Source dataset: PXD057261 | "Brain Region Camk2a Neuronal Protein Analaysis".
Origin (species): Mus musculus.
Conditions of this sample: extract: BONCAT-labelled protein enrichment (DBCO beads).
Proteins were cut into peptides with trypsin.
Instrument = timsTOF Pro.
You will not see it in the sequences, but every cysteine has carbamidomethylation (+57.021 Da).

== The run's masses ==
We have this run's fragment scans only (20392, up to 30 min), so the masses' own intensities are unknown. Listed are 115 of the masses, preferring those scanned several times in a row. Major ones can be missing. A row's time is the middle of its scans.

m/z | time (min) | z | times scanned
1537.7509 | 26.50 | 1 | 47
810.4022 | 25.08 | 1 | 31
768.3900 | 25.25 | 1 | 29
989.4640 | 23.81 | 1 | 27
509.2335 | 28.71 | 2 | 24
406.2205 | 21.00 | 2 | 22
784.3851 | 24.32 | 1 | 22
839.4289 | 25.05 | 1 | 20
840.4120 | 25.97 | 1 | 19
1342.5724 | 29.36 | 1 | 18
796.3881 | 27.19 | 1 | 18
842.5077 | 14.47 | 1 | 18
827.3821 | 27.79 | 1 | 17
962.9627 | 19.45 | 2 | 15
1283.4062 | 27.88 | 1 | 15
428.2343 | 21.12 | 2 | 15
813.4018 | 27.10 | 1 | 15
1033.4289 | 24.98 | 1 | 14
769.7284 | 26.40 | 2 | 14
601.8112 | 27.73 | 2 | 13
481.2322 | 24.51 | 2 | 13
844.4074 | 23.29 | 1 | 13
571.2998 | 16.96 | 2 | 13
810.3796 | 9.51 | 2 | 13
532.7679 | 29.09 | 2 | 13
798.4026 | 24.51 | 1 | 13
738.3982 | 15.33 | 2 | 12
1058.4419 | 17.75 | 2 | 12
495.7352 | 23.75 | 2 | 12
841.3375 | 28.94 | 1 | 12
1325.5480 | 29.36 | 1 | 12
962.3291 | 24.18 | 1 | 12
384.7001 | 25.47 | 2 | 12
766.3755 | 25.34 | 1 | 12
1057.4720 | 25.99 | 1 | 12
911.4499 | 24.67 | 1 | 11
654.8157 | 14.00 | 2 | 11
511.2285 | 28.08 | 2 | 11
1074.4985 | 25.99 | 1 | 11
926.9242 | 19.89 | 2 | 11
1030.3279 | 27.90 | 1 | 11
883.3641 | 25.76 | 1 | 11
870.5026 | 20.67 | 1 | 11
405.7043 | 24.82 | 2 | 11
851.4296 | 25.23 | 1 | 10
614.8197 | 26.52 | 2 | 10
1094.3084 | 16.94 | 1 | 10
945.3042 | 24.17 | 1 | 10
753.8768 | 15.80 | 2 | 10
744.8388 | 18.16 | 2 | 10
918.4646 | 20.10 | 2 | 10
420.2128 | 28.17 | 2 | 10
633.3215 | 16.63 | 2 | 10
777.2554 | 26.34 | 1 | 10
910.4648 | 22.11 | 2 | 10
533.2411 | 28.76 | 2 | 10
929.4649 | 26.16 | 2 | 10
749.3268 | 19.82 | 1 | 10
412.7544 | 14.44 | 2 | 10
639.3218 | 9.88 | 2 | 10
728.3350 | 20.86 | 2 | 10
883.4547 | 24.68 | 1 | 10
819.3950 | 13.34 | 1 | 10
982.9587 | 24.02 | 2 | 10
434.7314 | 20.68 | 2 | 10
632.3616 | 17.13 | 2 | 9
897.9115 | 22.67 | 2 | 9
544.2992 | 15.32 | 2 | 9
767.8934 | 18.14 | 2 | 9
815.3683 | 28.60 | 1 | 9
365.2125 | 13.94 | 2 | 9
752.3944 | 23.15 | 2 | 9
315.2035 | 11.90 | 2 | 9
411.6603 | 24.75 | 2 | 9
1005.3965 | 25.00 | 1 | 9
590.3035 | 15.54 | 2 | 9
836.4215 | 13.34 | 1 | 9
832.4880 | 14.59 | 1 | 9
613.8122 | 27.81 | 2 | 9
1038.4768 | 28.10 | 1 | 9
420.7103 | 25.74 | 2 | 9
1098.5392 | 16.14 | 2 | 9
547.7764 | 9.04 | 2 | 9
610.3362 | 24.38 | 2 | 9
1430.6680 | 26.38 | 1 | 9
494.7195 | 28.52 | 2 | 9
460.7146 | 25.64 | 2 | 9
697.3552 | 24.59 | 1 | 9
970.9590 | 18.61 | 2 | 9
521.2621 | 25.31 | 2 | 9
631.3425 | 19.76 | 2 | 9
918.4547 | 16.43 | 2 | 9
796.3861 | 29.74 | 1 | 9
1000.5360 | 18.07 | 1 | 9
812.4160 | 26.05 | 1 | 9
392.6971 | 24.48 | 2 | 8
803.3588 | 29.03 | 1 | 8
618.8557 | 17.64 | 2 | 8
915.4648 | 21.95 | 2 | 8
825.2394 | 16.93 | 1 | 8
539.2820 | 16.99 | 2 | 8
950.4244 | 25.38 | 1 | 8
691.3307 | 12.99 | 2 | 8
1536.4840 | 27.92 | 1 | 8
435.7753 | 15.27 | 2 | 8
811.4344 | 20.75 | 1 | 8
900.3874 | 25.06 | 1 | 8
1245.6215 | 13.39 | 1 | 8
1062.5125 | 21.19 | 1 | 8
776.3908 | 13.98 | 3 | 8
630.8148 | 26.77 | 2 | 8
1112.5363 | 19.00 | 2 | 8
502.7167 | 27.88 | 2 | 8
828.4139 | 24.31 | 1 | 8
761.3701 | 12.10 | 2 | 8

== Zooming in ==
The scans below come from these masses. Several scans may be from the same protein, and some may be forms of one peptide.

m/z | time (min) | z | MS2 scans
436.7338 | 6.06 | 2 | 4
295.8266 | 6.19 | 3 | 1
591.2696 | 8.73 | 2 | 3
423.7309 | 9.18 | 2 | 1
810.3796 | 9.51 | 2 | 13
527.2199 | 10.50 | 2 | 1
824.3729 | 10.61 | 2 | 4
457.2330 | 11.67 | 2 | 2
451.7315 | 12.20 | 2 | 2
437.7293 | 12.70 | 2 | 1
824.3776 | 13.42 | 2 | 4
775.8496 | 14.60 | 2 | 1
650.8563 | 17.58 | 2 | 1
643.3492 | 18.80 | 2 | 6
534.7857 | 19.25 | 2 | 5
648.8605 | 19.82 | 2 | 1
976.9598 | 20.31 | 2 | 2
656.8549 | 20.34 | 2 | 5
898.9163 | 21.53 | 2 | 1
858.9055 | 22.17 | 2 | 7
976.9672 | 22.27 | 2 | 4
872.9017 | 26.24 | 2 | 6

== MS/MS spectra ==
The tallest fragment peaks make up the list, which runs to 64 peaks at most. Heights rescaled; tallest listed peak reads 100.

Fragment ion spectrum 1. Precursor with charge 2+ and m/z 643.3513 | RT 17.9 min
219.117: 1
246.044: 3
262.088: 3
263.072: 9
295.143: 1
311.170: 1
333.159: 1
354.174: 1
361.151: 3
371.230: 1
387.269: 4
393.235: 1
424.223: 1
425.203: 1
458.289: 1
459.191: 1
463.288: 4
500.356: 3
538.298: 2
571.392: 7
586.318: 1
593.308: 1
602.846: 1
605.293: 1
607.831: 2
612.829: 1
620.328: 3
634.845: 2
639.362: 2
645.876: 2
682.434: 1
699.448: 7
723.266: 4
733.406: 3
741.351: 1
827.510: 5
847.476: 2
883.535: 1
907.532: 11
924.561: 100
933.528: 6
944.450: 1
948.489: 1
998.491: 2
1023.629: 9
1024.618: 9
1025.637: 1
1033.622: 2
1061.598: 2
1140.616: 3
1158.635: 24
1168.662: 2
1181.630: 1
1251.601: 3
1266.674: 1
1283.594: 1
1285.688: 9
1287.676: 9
ID: N[+0.9840]M[+15.9949]VPQQALVIR - 0.99
Fragment annotation: 246.044 b2-NH3, 263.072 b2, 354.174 int PQQ, 387.269 y3, 459.191 b4, 500.356 y4, 538.298 int PQQAL, 571.392 y5, 634.845 p-NH3++, 699.448 y6, 827.510 y7, 907.532 y8-NH3, 924.561 y8, 998.491 b9, 1023.629 y9, 1285.688 p

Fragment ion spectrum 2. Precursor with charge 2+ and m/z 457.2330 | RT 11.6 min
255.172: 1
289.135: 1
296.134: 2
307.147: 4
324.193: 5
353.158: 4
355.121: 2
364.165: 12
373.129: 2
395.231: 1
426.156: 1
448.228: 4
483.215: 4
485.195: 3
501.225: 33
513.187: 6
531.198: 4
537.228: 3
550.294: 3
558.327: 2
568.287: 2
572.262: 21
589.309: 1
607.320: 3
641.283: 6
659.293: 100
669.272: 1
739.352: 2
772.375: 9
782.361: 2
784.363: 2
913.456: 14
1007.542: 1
ID: [+27.9949]-IISAHGCK - 0.90
Fragment annotation: 255.172 b2, 289.135 y2-H2O, 296.134 int SAH, 307.147 y2, 324.193 b3-H2O, 353.158 int SAHG, 355.121 int HGC, 364.165 y3, 395.231 b4-H2O, 426.156 int AHGC, 448.228 p-H2O++, 483.215 y4-H2O, 501.225 y4, 550.294 b5, 572.262 y5, 589.309 b6-H2O, 607.320 b6, 641.283 y6-H2O, 659.293 y6, 772.375 y7, 913.456 p

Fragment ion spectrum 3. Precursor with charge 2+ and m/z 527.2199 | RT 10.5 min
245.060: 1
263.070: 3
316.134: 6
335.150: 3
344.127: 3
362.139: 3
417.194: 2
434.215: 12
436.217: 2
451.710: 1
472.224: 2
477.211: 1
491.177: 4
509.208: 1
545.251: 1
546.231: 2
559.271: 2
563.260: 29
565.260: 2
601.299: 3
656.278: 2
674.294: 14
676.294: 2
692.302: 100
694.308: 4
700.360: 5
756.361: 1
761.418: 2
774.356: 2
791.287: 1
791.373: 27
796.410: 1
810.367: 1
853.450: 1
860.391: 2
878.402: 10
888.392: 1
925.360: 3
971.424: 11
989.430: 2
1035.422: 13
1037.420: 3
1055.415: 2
ID: [+27.9949]-M[+15.9949]SVEEVCR - 0.90
Fragment annotation: 245.060 b2-H2O, 263.070 b2, 335.150 y2, 344.127 b3-H2O, 362.139 b3, 417.194 y3-NH3, 434.215 y3, 491.177 b4, 545.251 y4-H2O, 546.231 y4-NH3, 563.260 y4, 674.294 y5-H2O, 692.302 y5, 774.356 y6-NH3, 791.373 y6, 860.391 y7-H2O, 878.402 y7

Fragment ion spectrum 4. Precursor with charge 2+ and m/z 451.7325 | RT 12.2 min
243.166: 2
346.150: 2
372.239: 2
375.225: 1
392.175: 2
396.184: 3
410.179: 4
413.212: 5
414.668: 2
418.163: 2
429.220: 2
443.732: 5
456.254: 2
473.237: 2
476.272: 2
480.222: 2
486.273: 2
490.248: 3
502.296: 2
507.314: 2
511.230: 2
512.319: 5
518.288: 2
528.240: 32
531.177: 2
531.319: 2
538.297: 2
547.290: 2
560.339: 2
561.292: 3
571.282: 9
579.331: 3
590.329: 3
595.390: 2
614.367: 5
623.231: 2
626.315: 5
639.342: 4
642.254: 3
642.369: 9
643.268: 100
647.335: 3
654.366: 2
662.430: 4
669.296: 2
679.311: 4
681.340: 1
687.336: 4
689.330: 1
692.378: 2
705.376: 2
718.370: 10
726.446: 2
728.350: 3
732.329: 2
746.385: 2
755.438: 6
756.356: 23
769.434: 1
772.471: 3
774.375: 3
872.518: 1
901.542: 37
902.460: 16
ID: [+27.9949]-RDLDDLK - 0.80
Fragment annotation: 243.166 y2-NH3, 375.225 y3, 396.184 b3-NH3, 413.212 b3, 490.248 y4, 528.240 b4, 643.268 b5, 718.370 y6, 756.356 b6, 902.460 p

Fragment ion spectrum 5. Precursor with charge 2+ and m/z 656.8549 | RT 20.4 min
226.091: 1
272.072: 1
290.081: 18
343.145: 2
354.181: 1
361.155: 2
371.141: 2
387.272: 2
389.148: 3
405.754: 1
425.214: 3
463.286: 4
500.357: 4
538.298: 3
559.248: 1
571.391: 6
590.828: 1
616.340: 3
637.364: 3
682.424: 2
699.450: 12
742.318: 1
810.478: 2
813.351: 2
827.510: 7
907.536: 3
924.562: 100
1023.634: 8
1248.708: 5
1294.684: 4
Relative to scan 1, the neutral mass is about 27.01 Da heavier. Shared peaks include scan 1's y3, y4, y5, y6, y7, y8 and y9. Moved by the same mass: that scan's b2 to 290.081.
ID: [+27.9949]-NM[+15.9949]VPQQALVIR - 0.90
Fragment annotation: 272.072 b2-H2O, 290.081 b2, 361.155 a3, 371.141 b3-H2O, 387.272 y3, 389.148 b3, 425.214 int PQQA, 500.357 y4, 538.298 int PQQAL, 571.391 y5, 637.364 int PQQALV, 682.424 y6-NH3, 699.450 y6, 742.318 b6, 810.478 y7-NH3, 813.351 b7, 827.510 y7, 907.536 y8-NH3, 924.562 y8, 1023.634 y9

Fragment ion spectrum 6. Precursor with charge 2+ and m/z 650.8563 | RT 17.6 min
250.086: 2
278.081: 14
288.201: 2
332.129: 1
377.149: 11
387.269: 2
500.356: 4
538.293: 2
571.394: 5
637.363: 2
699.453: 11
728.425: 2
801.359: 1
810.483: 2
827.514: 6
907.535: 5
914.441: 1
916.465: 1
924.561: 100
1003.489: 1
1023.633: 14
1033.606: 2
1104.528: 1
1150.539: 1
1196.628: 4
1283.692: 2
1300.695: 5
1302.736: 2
Compared with scan 5, this peptide measures about 12.00 Da lighter. Shared peaks include scan 5's y3, y4, y5, y6, y7, y8 and y9. Shifted by that mass: that scan's b2 to 278.081, b3 to 377.149, b7 to 801.359.
ID: NM[+31.9898]VPQQALVIR - 0.85
Fragment annotation: 250.086 a2, 278.081 b2, 288.201 y2, 377.149 b3, 387.269 y3, 500.356 y4, 571.394 y5, 637.363 int PQQALV, 699.453 y6, 801.359 b7, 810.483 y7-NH3, 827.514 y7, 907.535 y8-NH3, 914.441 b8, 924.561 y8, 1023.633 y9

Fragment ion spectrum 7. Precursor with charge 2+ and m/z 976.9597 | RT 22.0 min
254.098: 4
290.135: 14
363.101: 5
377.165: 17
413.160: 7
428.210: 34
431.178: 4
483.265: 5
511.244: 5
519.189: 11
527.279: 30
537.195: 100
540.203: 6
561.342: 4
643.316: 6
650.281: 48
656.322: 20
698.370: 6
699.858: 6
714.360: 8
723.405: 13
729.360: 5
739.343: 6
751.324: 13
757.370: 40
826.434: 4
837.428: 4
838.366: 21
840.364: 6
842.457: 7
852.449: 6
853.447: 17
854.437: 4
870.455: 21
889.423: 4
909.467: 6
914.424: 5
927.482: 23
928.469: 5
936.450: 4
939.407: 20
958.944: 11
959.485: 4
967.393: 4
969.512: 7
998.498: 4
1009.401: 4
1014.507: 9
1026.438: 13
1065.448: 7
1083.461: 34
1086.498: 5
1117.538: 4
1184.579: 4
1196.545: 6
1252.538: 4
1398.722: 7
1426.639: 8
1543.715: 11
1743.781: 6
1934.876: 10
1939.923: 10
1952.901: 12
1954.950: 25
ID: NLEAVETLGSTSTICSDK[+27.9949] - 0.90
Fragment annotation: 290.135 y2, 377.165 y3, 428.210 b4, 519.189 y4-H2O, 527.279 b5, 537.195 y4, 650.281 y5, 656.322 b6, 751.324 y6, 757.370 b7, 838.366 y7, 842.457 a8, 852.449 b8-H2O, 870.455 b8, 909.467 b9-H2O, 927.482 b9, 939.407 y8, 1009.401 y9-NH3, 1014.507 b10, 1026.438 y9, 1065.448 y10-H2O, 1083.461 y10, 1184.579 b12-H2O, 1196.545 y11, 1398.722 b14-H2O, 1426.639 y13, 1952.901 p

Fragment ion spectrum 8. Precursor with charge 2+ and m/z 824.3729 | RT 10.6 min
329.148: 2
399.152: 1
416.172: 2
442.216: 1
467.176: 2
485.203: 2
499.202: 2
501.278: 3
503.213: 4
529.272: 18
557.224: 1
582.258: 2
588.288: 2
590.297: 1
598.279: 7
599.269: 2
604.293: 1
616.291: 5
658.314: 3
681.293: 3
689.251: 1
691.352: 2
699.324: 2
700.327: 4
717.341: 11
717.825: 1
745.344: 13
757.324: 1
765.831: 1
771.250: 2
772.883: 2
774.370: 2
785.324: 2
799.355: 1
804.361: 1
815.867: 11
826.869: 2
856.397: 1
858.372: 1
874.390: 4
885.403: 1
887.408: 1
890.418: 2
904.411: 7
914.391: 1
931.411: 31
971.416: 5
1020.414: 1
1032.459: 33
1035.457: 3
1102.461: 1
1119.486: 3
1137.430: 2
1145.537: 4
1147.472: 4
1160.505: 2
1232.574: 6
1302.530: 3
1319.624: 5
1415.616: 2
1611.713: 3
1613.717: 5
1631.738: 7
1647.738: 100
ID: VDNSSLTGESEPQT[+27.9949]R - 0.85
Fragment annotation: 329.148 b3, 399.152 b4-NH3, 416.172 b4, 485.203 b5-H2O, 503.213 b5, 529.272 y4, 598.279 b6-H2O, 599.269 b6-NH3, 616.291 b6, 658.314 y5, 699.324 b7-H2O, 700.327 b7-NH3, 717.341 b7, 745.344 y6, 757.324 b8-NH3, 765.831 y14-H2O++, 774.370 b8, 815.867 p-NH3++, 874.390 y7, 885.403 b9-H2O, 914.391 y8-NH3, 931.411 y8, 1032.459 y9, 1102.461 b11-NH3, 1119.486 b11, 1145.537 y10, 1232.574 y11, 1319.624 y12, 1415.616 y13-H2O, 1647.738 p

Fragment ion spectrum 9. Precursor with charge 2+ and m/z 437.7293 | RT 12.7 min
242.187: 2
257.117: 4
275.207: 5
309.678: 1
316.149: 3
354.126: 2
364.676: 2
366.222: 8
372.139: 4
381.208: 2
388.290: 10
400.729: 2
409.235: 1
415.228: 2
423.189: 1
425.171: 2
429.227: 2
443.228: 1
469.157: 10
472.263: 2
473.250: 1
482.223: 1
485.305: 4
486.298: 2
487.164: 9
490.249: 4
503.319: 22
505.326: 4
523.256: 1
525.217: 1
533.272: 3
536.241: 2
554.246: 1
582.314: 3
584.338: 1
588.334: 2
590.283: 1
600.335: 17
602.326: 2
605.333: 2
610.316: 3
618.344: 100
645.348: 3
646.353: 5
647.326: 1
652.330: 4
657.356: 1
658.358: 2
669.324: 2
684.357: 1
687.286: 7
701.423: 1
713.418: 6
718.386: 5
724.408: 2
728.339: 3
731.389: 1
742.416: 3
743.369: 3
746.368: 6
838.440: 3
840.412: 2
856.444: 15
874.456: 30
ID: [+27.9949]-DLDDLKK - 0.90
Fragment annotation: 242.187 int LK, 257.117 b2, 275.207 y2, 309.678 y5++, 354.126 b3-H2O, 364.676 b6++, 366.222 y6++, 372.139 b3, 388.290 y3, 469.157 b4-H2O, 485.305 y4-H2O, 486.298 y4-NH3, 487.164 b4, 503.319 y4, 600.335 y5-H2O, 618.344 y5, 713.418 y6-H2O, 728.339 b6

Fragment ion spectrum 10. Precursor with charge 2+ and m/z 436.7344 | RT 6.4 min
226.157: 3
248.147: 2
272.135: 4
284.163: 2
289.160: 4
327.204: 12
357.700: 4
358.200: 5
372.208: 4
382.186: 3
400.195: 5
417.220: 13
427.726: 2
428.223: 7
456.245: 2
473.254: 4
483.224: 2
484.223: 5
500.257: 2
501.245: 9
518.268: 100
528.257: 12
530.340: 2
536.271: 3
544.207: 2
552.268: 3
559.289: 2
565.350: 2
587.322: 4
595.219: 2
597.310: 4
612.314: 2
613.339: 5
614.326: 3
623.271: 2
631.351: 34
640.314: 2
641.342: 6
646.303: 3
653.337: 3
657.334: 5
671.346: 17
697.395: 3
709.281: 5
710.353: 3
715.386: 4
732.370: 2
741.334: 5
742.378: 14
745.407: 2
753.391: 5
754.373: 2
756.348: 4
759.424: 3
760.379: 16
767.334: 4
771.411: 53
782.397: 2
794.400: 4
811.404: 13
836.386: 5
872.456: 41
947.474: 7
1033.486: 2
ID: TGT[-18.0106]LTQNR - 0.85
Fragment annotation: 272.135 y2-NH3, 289.160 y2, 357.700 y6++, 400.195 y3-NH3, 417.220 y3, 427.726 p-H2O++, 428.223 p-NH3++, 456.245 b5, 500.257 y4-H2O, 501.245 y4-NH3, 518.268 y4, 613.339 y5-H2O, 614.326 y5-NH3, 631.351 y5, 771.411 y7, 872.456 p

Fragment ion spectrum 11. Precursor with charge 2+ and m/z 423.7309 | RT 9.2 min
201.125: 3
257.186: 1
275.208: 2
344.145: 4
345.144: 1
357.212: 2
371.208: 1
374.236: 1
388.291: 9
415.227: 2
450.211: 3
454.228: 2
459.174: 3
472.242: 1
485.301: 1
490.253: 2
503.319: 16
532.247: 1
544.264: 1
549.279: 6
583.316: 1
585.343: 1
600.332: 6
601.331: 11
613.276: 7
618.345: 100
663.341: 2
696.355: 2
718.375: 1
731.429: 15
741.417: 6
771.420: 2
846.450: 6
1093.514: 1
Against scan 9, the neutral mass is about 28.00 Da lighter. The peaks in common include that scan's y2, y3, y4 and y5. Shifted by that mass: that scan's b3 to 344.145, b4 to 459.174.
ID: DLDDLKK - 0.98
Fragment annotation: 201.125 a2, 275.208 y2, 344.145 b3, 357.212 y6-H2O++, 388.291 y3, 459.174 b4, 472.242 int DDLK, 503.319 y4, 600.332 y5-H2O, 618.345 y5, 731.429 y6

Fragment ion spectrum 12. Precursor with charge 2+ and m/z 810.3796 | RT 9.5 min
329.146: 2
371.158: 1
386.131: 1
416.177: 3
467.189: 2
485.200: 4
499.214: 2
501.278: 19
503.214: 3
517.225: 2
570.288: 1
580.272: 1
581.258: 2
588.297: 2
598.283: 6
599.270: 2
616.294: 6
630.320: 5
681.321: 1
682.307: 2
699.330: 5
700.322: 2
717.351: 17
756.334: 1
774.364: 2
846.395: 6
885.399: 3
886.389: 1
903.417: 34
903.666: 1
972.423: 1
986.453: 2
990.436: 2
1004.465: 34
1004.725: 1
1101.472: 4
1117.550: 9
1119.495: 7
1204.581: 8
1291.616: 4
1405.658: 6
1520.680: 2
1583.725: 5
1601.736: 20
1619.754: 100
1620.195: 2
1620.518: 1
Relative to scan 8, this peptide measures about 27.99 Da lighter. Recurring here: that scan's b3, b4, b5, b6 and b8. Moved by the same mass: that scan's y4 to 501.278, y5 to 630.320, y7 to 846.395, y9 to 1004.465, y10 to 1117.550.
ID: VDNSSLTGESEPQTR - 0.99
Fragment annotation: 329.146 b3, 416.177 b4, 485.200 b5-H2O, 501.278 y4, 503.214 b5, 588.297 a6, 598.283 b6-H2O, 599.270 b6-NH3, 616.294 b6, 630.320 y5, 699.330 b7-H2O, 700.322 b7-NH3, 774.364 b8, 846.395 y7, 885.399 b9-H2O, 886.389 b9-NH3, 972.423 b10-H2O, 986.453 y9-H2O, 990.436 b10, 1004.465 y9, 1101.472 b11-H2O, 1117.550 y10, 1204.581 y11, 1291.616 y12, 1405.658 y13, 1520.680 y14, 1619.754 p

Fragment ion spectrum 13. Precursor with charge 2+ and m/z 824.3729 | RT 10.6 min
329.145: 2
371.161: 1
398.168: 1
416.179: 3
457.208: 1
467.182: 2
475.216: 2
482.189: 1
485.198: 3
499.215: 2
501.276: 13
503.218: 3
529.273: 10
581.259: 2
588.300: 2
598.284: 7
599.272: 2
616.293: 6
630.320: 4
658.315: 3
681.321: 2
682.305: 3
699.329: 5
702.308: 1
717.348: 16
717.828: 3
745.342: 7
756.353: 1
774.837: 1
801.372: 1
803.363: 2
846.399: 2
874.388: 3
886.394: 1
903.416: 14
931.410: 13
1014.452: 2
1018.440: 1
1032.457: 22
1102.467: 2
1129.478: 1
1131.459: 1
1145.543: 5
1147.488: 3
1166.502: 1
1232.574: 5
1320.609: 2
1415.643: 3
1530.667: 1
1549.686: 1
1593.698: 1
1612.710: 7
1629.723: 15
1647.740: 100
Same precursor as scan 8 and at about the same time. A modification may sit on another residue here, which would move the fragments between the two sites. Recurring here: scan 8's b6, b7, y6, y7, y8, y9, y10 and y11.
ID: VDNSSLTGES[+27.9949]EPQTR - 0.75; alternatively VDNSSLT[+27.9949]GESEPQTR - 0.10
Fragment annotation (top candidate): 329.145 b3, 398.168 b4-H2O, 416.179 b4, 457.208 y8-H2O++, 475.216 a5, 485.198 b5-H2O, 501.276 y4, 503.218 b5, 588.300 a6, 598.284 b6-H2O, 599.272 b6-NH3, 616.293 b6, 630.320 y5, 699.329 b7-H2O, 717.348 b7, 745.342 y6, 756.353 b8-H2O, 774.837 y14++, 874.388 y7, 886.394 b9-NH3, 903.416 b9, 931.410 y8, 1014.452 y9-H2O, 1018.440 b10, 1032.457 y9, 1129.478 b11-H2O, 1145.543 y10, 1147.488 b11, 1232.574 y11, 1415.643 y13-H2O, 1530.667 y14-H2O, 1647.740 p

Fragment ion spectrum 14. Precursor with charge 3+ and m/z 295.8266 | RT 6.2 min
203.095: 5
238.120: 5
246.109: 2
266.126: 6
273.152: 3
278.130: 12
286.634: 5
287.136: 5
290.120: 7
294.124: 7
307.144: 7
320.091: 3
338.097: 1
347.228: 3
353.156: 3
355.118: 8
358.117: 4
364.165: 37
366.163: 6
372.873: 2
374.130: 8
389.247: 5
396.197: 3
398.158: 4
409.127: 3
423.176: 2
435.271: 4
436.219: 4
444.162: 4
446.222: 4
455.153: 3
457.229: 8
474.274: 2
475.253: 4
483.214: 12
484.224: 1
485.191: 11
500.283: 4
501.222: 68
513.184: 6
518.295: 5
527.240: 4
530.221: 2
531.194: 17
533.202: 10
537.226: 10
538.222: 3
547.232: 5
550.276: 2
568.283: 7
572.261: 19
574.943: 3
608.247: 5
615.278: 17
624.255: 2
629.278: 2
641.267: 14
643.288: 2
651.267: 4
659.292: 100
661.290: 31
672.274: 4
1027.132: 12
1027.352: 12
Against scan 2, this peptide measures about 27.99 Da lighter. Recurring here: that scan's y2, y3, y4, y5 and y6.
ID: IISAHGCK - 0.99
Fragment annotation: 266.126 int AHG, 286.634 y5++, 290.120 y2-NH3, 307.144 y2, 353.156 int SAHG, 355.118 int HGC, 364.165 y3, 483.214 y4-H2O, 501.222 y4, 572.261 y5, 659.292 y6

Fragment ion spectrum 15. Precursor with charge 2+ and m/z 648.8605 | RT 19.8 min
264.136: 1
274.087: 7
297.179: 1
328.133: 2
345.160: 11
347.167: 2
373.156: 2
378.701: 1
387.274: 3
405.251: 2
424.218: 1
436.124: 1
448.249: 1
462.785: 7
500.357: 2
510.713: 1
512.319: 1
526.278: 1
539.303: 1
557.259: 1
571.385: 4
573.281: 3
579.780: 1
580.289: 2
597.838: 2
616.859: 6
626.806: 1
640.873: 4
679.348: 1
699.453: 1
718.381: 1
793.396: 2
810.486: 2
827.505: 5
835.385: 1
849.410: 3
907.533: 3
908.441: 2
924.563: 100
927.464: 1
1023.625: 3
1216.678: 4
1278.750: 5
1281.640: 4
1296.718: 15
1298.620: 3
Against scan 5, the neutral mass is about 15.99 Da lighter. Shared peaks include scan 5's y3, y4, y5, y6, y7, y8 and y9. Shifted by that mass: that scan's b2 to 274.087, b3 to 373.156.
ID: [+27.9949]-NMVPQQALVIR - 0.85
Fragment annotation: 274.087 b2, 345.160 a3, 373.156 b3, 387.274 y3, 462.785 y8++, 500.357 y4, 512.319 y9++, 571.385 y5, 699.453 y6, 810.486 y7-NH3, 827.505 y7, 907.533 y8-NH3, 924.563 y8, 1023.625 y9, 1296.718 p

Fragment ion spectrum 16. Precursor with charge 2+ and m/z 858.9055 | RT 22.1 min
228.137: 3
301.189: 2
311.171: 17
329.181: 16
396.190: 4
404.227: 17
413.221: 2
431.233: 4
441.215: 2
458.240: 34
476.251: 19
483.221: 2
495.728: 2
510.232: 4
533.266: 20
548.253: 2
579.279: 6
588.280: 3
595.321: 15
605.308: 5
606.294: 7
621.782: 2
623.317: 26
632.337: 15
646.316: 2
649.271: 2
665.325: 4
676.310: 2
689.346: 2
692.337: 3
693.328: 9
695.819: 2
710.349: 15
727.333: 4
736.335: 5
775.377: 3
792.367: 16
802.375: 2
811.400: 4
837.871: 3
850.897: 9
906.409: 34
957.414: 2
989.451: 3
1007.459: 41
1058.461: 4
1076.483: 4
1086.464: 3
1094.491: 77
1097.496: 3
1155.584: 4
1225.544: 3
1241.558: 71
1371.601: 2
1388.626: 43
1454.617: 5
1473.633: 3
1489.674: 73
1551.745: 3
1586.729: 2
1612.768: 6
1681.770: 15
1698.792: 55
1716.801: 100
ID: NITFFSTNCVEGTAR - 0.99
Fragment annotation: 228.137 b2, 301.189 a3, 311.171 b3-H2O, 329.181 b3, 396.190 int TFF, 404.227 y4, 458.240 b4-H2O, 476.251 b4, 483.221 int TFFS, 533.266 y5, 595.321 a5, 605.308 b5-H2O, 606.294 b5-NH3, 623.317 b5, 632.337 y6, 692.337 b6-H2O, 693.328 b6-NH3, 710.349 b6, 736.335 y13-H2O++, 792.367 y7, 811.400 b7, 906.409 y8, 989.451 y9-H2O, 1007.459 y9, 1076.483 y10-H2O, 1094.491 y10, 1241.558 y11, 1371.601 y12-NH3, 1388.626 y12, 1454.617 b13-NH3, 1489.674 y13, 1716.801 p

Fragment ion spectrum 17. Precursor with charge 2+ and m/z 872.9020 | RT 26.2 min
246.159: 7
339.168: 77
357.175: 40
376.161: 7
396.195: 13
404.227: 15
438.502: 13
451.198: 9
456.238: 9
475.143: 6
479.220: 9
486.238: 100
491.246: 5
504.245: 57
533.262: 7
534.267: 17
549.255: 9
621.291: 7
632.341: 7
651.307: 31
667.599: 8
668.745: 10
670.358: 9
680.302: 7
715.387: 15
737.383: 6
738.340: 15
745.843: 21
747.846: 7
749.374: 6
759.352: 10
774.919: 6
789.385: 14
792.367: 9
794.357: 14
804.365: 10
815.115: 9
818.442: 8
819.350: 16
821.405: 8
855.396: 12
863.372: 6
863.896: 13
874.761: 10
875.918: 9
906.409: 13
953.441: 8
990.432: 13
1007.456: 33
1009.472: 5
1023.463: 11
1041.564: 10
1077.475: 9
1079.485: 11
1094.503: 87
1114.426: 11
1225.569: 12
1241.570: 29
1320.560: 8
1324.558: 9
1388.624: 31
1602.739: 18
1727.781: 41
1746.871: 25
Compared with scan 16, the neutral mass is about 27.99 Da heavier. Recurring here: that scan's y5, y6, y7, y8, y9, y10, y11 and y12. Shifted by that mass: that scan's b3 to 357.175, b4 to 504.245, b5 to 651.307, b6 to 738.340.
ID: [+27.9949]-NITFFSTNCVEGTAR - 0.90
Fragment annotation: 246.159 y2, 339.168 b3-H2O, 357.175 b3, 404.227 y4, 486.238 b4-H2O, 504.245 b4, 533.262 y5, 621.291 y11++, 632.341 y6, 651.307 b5, 738.340 b6, 792.367 y7, 863.896 p-H2O++, 906.409 y8, 953.441 b8, 990.432 y9-NH3, 1007.456 y9, 1077.475 y10-NH3, 1094.503 y10, 1241.570 y11, 1324.558 b11-NH3, 1388.624 y12, 1602.739 y14

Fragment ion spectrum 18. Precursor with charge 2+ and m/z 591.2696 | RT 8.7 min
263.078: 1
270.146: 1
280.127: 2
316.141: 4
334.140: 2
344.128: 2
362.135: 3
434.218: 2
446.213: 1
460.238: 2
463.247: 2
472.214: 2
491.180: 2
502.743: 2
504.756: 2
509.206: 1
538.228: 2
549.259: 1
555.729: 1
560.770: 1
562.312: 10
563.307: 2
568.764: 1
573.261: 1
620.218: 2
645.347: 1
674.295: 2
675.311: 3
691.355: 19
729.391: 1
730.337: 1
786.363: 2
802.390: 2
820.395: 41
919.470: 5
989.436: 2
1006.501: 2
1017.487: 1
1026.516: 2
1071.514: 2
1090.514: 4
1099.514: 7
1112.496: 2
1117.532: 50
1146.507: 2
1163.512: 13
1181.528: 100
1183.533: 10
Compared with scan 3, this peptide measures about 128.10 Da heavier. Recurring here: scan 3's b3 and b4. Moved by the same mass: scan 3's y2 to 463.247 (y3 here), y3 to 562.312 (y4 here), y4 to 691.355 (y5 here), y5 to 820.395 (y6 here), y6 to 919.470 (y7 here).
ID: [+27.9949]-M[+15.9949]SVEEVCRK - 0.90
Fragment annotation: 334.140 a3, 344.128 b3-H2O, 362.135 b3, 446.213 y3-NH3, 460.238 y7++, 463.247 y3, 491.180 b4, 509.206 b8-H2O++, 562.312 y4, 620.218 b5, 691.355 y5, 802.390 y6-H2O, 820.395 y6, 919.470 y7, 1006.501 y8, 1181.528 p

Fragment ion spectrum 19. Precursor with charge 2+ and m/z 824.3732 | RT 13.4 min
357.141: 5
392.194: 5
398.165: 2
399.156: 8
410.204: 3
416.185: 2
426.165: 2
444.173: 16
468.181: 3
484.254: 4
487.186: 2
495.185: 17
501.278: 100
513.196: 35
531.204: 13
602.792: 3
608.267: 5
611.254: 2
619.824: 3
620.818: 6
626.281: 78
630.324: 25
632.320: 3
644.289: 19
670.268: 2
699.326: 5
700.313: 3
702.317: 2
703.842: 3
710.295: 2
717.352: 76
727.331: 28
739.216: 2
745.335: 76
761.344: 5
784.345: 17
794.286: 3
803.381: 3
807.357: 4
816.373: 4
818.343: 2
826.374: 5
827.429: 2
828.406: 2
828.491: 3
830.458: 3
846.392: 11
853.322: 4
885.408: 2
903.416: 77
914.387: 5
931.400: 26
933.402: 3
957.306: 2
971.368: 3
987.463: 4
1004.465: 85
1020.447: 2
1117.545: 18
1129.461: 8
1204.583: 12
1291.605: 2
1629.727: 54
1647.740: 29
Against scan 12, the neutral mass is about 27.99 Da heavier. Recurring here: scan 12's y4, y5, y7, y9, y10, y11 and y12. Moved by the same mass: scan 12's b3 to 357.141, b4 to 444.173, b5 to 531.204, b6 to 644.289.
ID: [+27.9949]-VDNSSLTGESEPQTR - 0.90
Fragment annotation: 357.141 b3, 426.165 b4-H2O, 444.173 b4, 484.254 y4-NH3, 501.278 y4, 513.196 b5-H2O, 531.204 b5, 602.792 y11++, 626.281 b6-H2O, 630.324 y5, 644.289 b6, 717.352 y6, 727.331 b7-H2O, 745.335 b7, 784.345 b8-H2O, 846.392 y7, 885.408 y8-H2O, 903.416 y8, 931.400 b9, 1004.465 y9, 1117.545 y10, 1129.461 b11-H2O, 1204.583 y11, 1291.605 y12, 1647.740 p

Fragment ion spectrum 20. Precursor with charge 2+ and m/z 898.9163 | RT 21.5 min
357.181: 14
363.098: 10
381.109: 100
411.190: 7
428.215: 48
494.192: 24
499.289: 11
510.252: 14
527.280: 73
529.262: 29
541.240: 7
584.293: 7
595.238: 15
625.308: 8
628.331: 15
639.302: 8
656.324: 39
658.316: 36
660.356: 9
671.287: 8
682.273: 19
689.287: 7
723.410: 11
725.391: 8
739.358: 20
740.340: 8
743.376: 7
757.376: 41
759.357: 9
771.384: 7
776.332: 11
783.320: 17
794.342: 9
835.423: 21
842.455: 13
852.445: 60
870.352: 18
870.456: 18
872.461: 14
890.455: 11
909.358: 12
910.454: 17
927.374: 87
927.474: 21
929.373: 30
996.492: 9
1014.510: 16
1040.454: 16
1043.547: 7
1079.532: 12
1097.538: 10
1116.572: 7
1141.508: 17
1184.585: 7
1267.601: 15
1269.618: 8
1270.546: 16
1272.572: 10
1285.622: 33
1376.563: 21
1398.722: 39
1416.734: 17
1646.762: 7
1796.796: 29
Relative to scan 7, the neutral mass is about 156.09 Da lighter. The peaks in common include scan 7's b4, b5, b6, b7, b8, b9 and b10. Shifted by that mass: scan 7's y4 to 381.109 (y3 here), y5 to 494.192 (y4 here), y6 to 595.238 (y5 here), y7 to 682.273 (y6 here), y8 to 783.320 (y7 here).
ID: NLEAVETLGSTSTICSD - 0.99
Fragment annotation: 357.181 b3, 363.098 y3-H2O, 381.109 y3, 411.190 b4-NH3, 428.215 b4, 494.192 y4, 499.289 a5, 510.252 b5-NH3, 527.280 b5, 595.238 y5, 628.331 a6, 639.302 b6-NH3, 656.324 b6, 682.273 y6, 739.358 b7-H2O, 740.340 b7-NH3, 757.376 b7, 783.320 y7, 852.445 b8-H2O, 870.352 y8, 870.456 b8, 909.358 y9-H2O, 910.454 b9-NH3, 927.374 y9, 927.474 b9, 996.492 b10-H2O, 1014.510 b10, 1040.454 y10, 1097.538 b11-H2O, 1141.508 y11, 1184.585 b12-H2O, 1270.546 y12, 1285.622 b13-H2O, 1398.722 b14-H2O, 1416.734 b14, 1646.762 b16-NH3

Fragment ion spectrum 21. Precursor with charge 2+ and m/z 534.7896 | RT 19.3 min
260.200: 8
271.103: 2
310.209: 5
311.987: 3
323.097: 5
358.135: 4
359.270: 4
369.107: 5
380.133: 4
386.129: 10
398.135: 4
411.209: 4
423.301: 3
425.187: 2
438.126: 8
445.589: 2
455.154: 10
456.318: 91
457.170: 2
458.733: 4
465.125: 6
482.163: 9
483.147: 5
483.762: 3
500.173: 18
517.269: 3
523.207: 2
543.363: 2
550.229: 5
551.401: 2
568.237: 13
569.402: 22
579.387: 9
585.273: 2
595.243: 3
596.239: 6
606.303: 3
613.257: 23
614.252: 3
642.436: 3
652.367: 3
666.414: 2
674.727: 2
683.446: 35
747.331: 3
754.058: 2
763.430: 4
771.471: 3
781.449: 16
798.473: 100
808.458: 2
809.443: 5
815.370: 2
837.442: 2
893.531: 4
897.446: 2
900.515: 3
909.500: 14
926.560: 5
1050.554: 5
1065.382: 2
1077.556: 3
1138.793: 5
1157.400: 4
ID: [+27.9949]-GGQDNIPVLK - 0.75
Fragment annotation: 260.200 y2, 271.103 b3, 358.135 a4, 359.270 y3, 369.107 b4-NH3, 386.129 b4, 456.318 y4, 482.163 b5-H2O, 483.147 b5-NH3, 483.762 y9-NH3++, 500.173 b5, 569.402 y5, 595.243 b6-H2O, 613.257 b6, 666.414 y6-NH3, 683.446 y6, 781.449 y7-NH3, 798.473 y7, 909.500 y8-NH3

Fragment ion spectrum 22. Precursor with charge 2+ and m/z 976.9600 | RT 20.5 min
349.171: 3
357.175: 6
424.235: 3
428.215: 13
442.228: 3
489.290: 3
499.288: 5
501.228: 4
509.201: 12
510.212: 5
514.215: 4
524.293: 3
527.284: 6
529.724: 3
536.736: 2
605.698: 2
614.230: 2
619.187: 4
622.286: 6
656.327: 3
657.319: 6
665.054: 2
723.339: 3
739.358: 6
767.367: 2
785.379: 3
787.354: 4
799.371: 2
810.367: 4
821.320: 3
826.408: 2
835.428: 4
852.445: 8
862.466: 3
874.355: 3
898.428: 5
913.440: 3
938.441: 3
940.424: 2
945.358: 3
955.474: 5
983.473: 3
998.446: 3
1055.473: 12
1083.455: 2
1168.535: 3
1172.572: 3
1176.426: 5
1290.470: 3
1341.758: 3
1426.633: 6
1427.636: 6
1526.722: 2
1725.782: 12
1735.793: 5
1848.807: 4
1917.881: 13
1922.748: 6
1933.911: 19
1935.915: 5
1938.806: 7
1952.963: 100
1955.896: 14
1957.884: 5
Same precursor as scan 7. A modification may sit on another residue here, which would move the fragments between the two sites. Recurring here: that scan's b4, b5, b6 and y13.
ID: NLEAVET[+27.9949]LGSTSTICSDK - 0.90
Fragment annotation: 349.171 y3, 357.175 b3, 428.215 b4, 499.288 a5, 509.201 y4, 527.284 b5, 622.286 y5, 656.327 b6, 723.339 y6, 767.367 b7-H2O, 785.379 b7, 810.367 y7, 938.441 b9-NH3, 955.474 b9, 998.446 y9, 1055.473 y10, 1168.535 y11, 1426.633 y13, 1427.636 y13 M+1, 1725.782 y16

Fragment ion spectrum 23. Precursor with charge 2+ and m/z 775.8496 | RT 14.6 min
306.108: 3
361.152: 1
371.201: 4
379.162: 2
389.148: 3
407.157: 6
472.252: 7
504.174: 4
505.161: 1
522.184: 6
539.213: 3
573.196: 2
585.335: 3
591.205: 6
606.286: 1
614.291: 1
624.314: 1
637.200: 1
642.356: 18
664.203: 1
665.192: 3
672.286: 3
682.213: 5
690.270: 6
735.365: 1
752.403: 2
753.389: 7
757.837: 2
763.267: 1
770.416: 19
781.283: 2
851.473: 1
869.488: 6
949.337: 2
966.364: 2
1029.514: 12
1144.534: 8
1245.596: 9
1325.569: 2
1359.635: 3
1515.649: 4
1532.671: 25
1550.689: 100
ID: [+27.9949]-YNTDCVQGLTHSK - 0.85
Fragment annotation: 306.108 b2, 371.201 y3, 379.162 a3, 389.148 b3-H2O, 407.157 b3, 472.252 y4, 504.174 b4-H2O, 505.161 b4-NH3, 522.184 b4, 585.335 y5, 614.291 y11-H2O++, 642.356 y6, 664.203 b5-H2O, 665.192 b5-NH3, 682.213 b5, 752.403 y7-H2O, 753.389 y7-NH3, 763.267 b6-H2O, 770.416 y7, 781.283 b6, 851.473 y8-H2O, 869.488 y8, 949.337 b8-NH3, 966.364 b8, 1029.514 y9, 1144.534 y10, 1245.596 y11, 1359.635 y12, 1550.689 p

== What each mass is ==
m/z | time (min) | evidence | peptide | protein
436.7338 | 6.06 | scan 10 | TGT[-18.0106]LTQNR | Atp1a3 (or a close relative)
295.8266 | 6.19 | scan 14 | IISAHGCK | Atp1a3
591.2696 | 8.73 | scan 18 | [+27.9949]-M[+15.9949]SVEEVCRK | Atp1a3
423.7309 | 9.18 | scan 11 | DLDDLKK | Atp1a3 (or a close relative)
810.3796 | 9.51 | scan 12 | VDNSSLTGESEPQTR | Atp1a3 (or a close relative)
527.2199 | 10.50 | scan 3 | [+27.9949]-M[+15.9949]SVEEVCR | Atp1a3
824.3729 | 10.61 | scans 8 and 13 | VDNSSLTGESEPQT[+27.9949]R | Atp1a3 (or a close relative)
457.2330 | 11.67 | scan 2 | [+27.9949]-IISAHGCK | Atp1a3
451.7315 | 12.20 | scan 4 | [+27.9949]-RDLDDLK (uncertain) | Atp1a3, if the peptide is right
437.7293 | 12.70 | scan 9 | [+27.9949]-DLDDLKK | Atp1a3 (or a close relative)
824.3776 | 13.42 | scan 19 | [+27.9949]-VDNSSLTGESEPQTR | Atp1a3 (or a close relative)
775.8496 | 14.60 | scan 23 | [+27.9949]-YNTDCVQGLTHSK | Atp1a3
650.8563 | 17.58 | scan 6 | NM[+31.9898]VPQQALVIR | Atp1a3 (or a close relative)
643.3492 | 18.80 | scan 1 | N[+0.9840]M[+15.9949]VPQQALVIR | Atp1a3 (or a close relative)
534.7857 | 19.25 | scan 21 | [+27.9949]-GGQDNIPVLK (uncertain) | Atp1a3, if the peptide is right
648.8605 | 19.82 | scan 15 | [+27.9949]-NMVPQQALVIR | Atp1a3 (or a close relative)
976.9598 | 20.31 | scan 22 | NLEAVET[+27.9949]LGSTSTICSDK | Atp1a3 (or a close relative)
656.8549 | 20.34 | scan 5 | [+27.9949]-NM[+15.9949]VPQQALVIR | Atp1a3 (or a close relative)
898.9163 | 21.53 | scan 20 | NLEAVETLGSTSTICSD | Atp1a3 (or a close relative)
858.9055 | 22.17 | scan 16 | NITFFSTNCVEGTAR | Atp1a3
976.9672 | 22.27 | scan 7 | NLEAVETLGSTSTICSDK[+27.9949] | Atp1a3 (or a close relative)
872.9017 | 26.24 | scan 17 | [+27.9949]-NITFFSTNCVEGTAR | Atp1a3

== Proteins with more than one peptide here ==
- Scans 1, 2, 3, 5, 6, 7, 8, 9, 10, 11, 12, 13, 14, 15, 16, 17, 18, 19, 20, 22 and 23: 11 peptides of Sodium/potassium-transporting ATPase subunit alpha-3 (Atp1a3, Q6PIC6). These scans cover residues 21-27, 36-57, 153-163, 195-217, 231-245 and 350-375 of its 1013 residues. 6 of the peptides could also come from a close relative. Scans 4 and 21 may belong here too.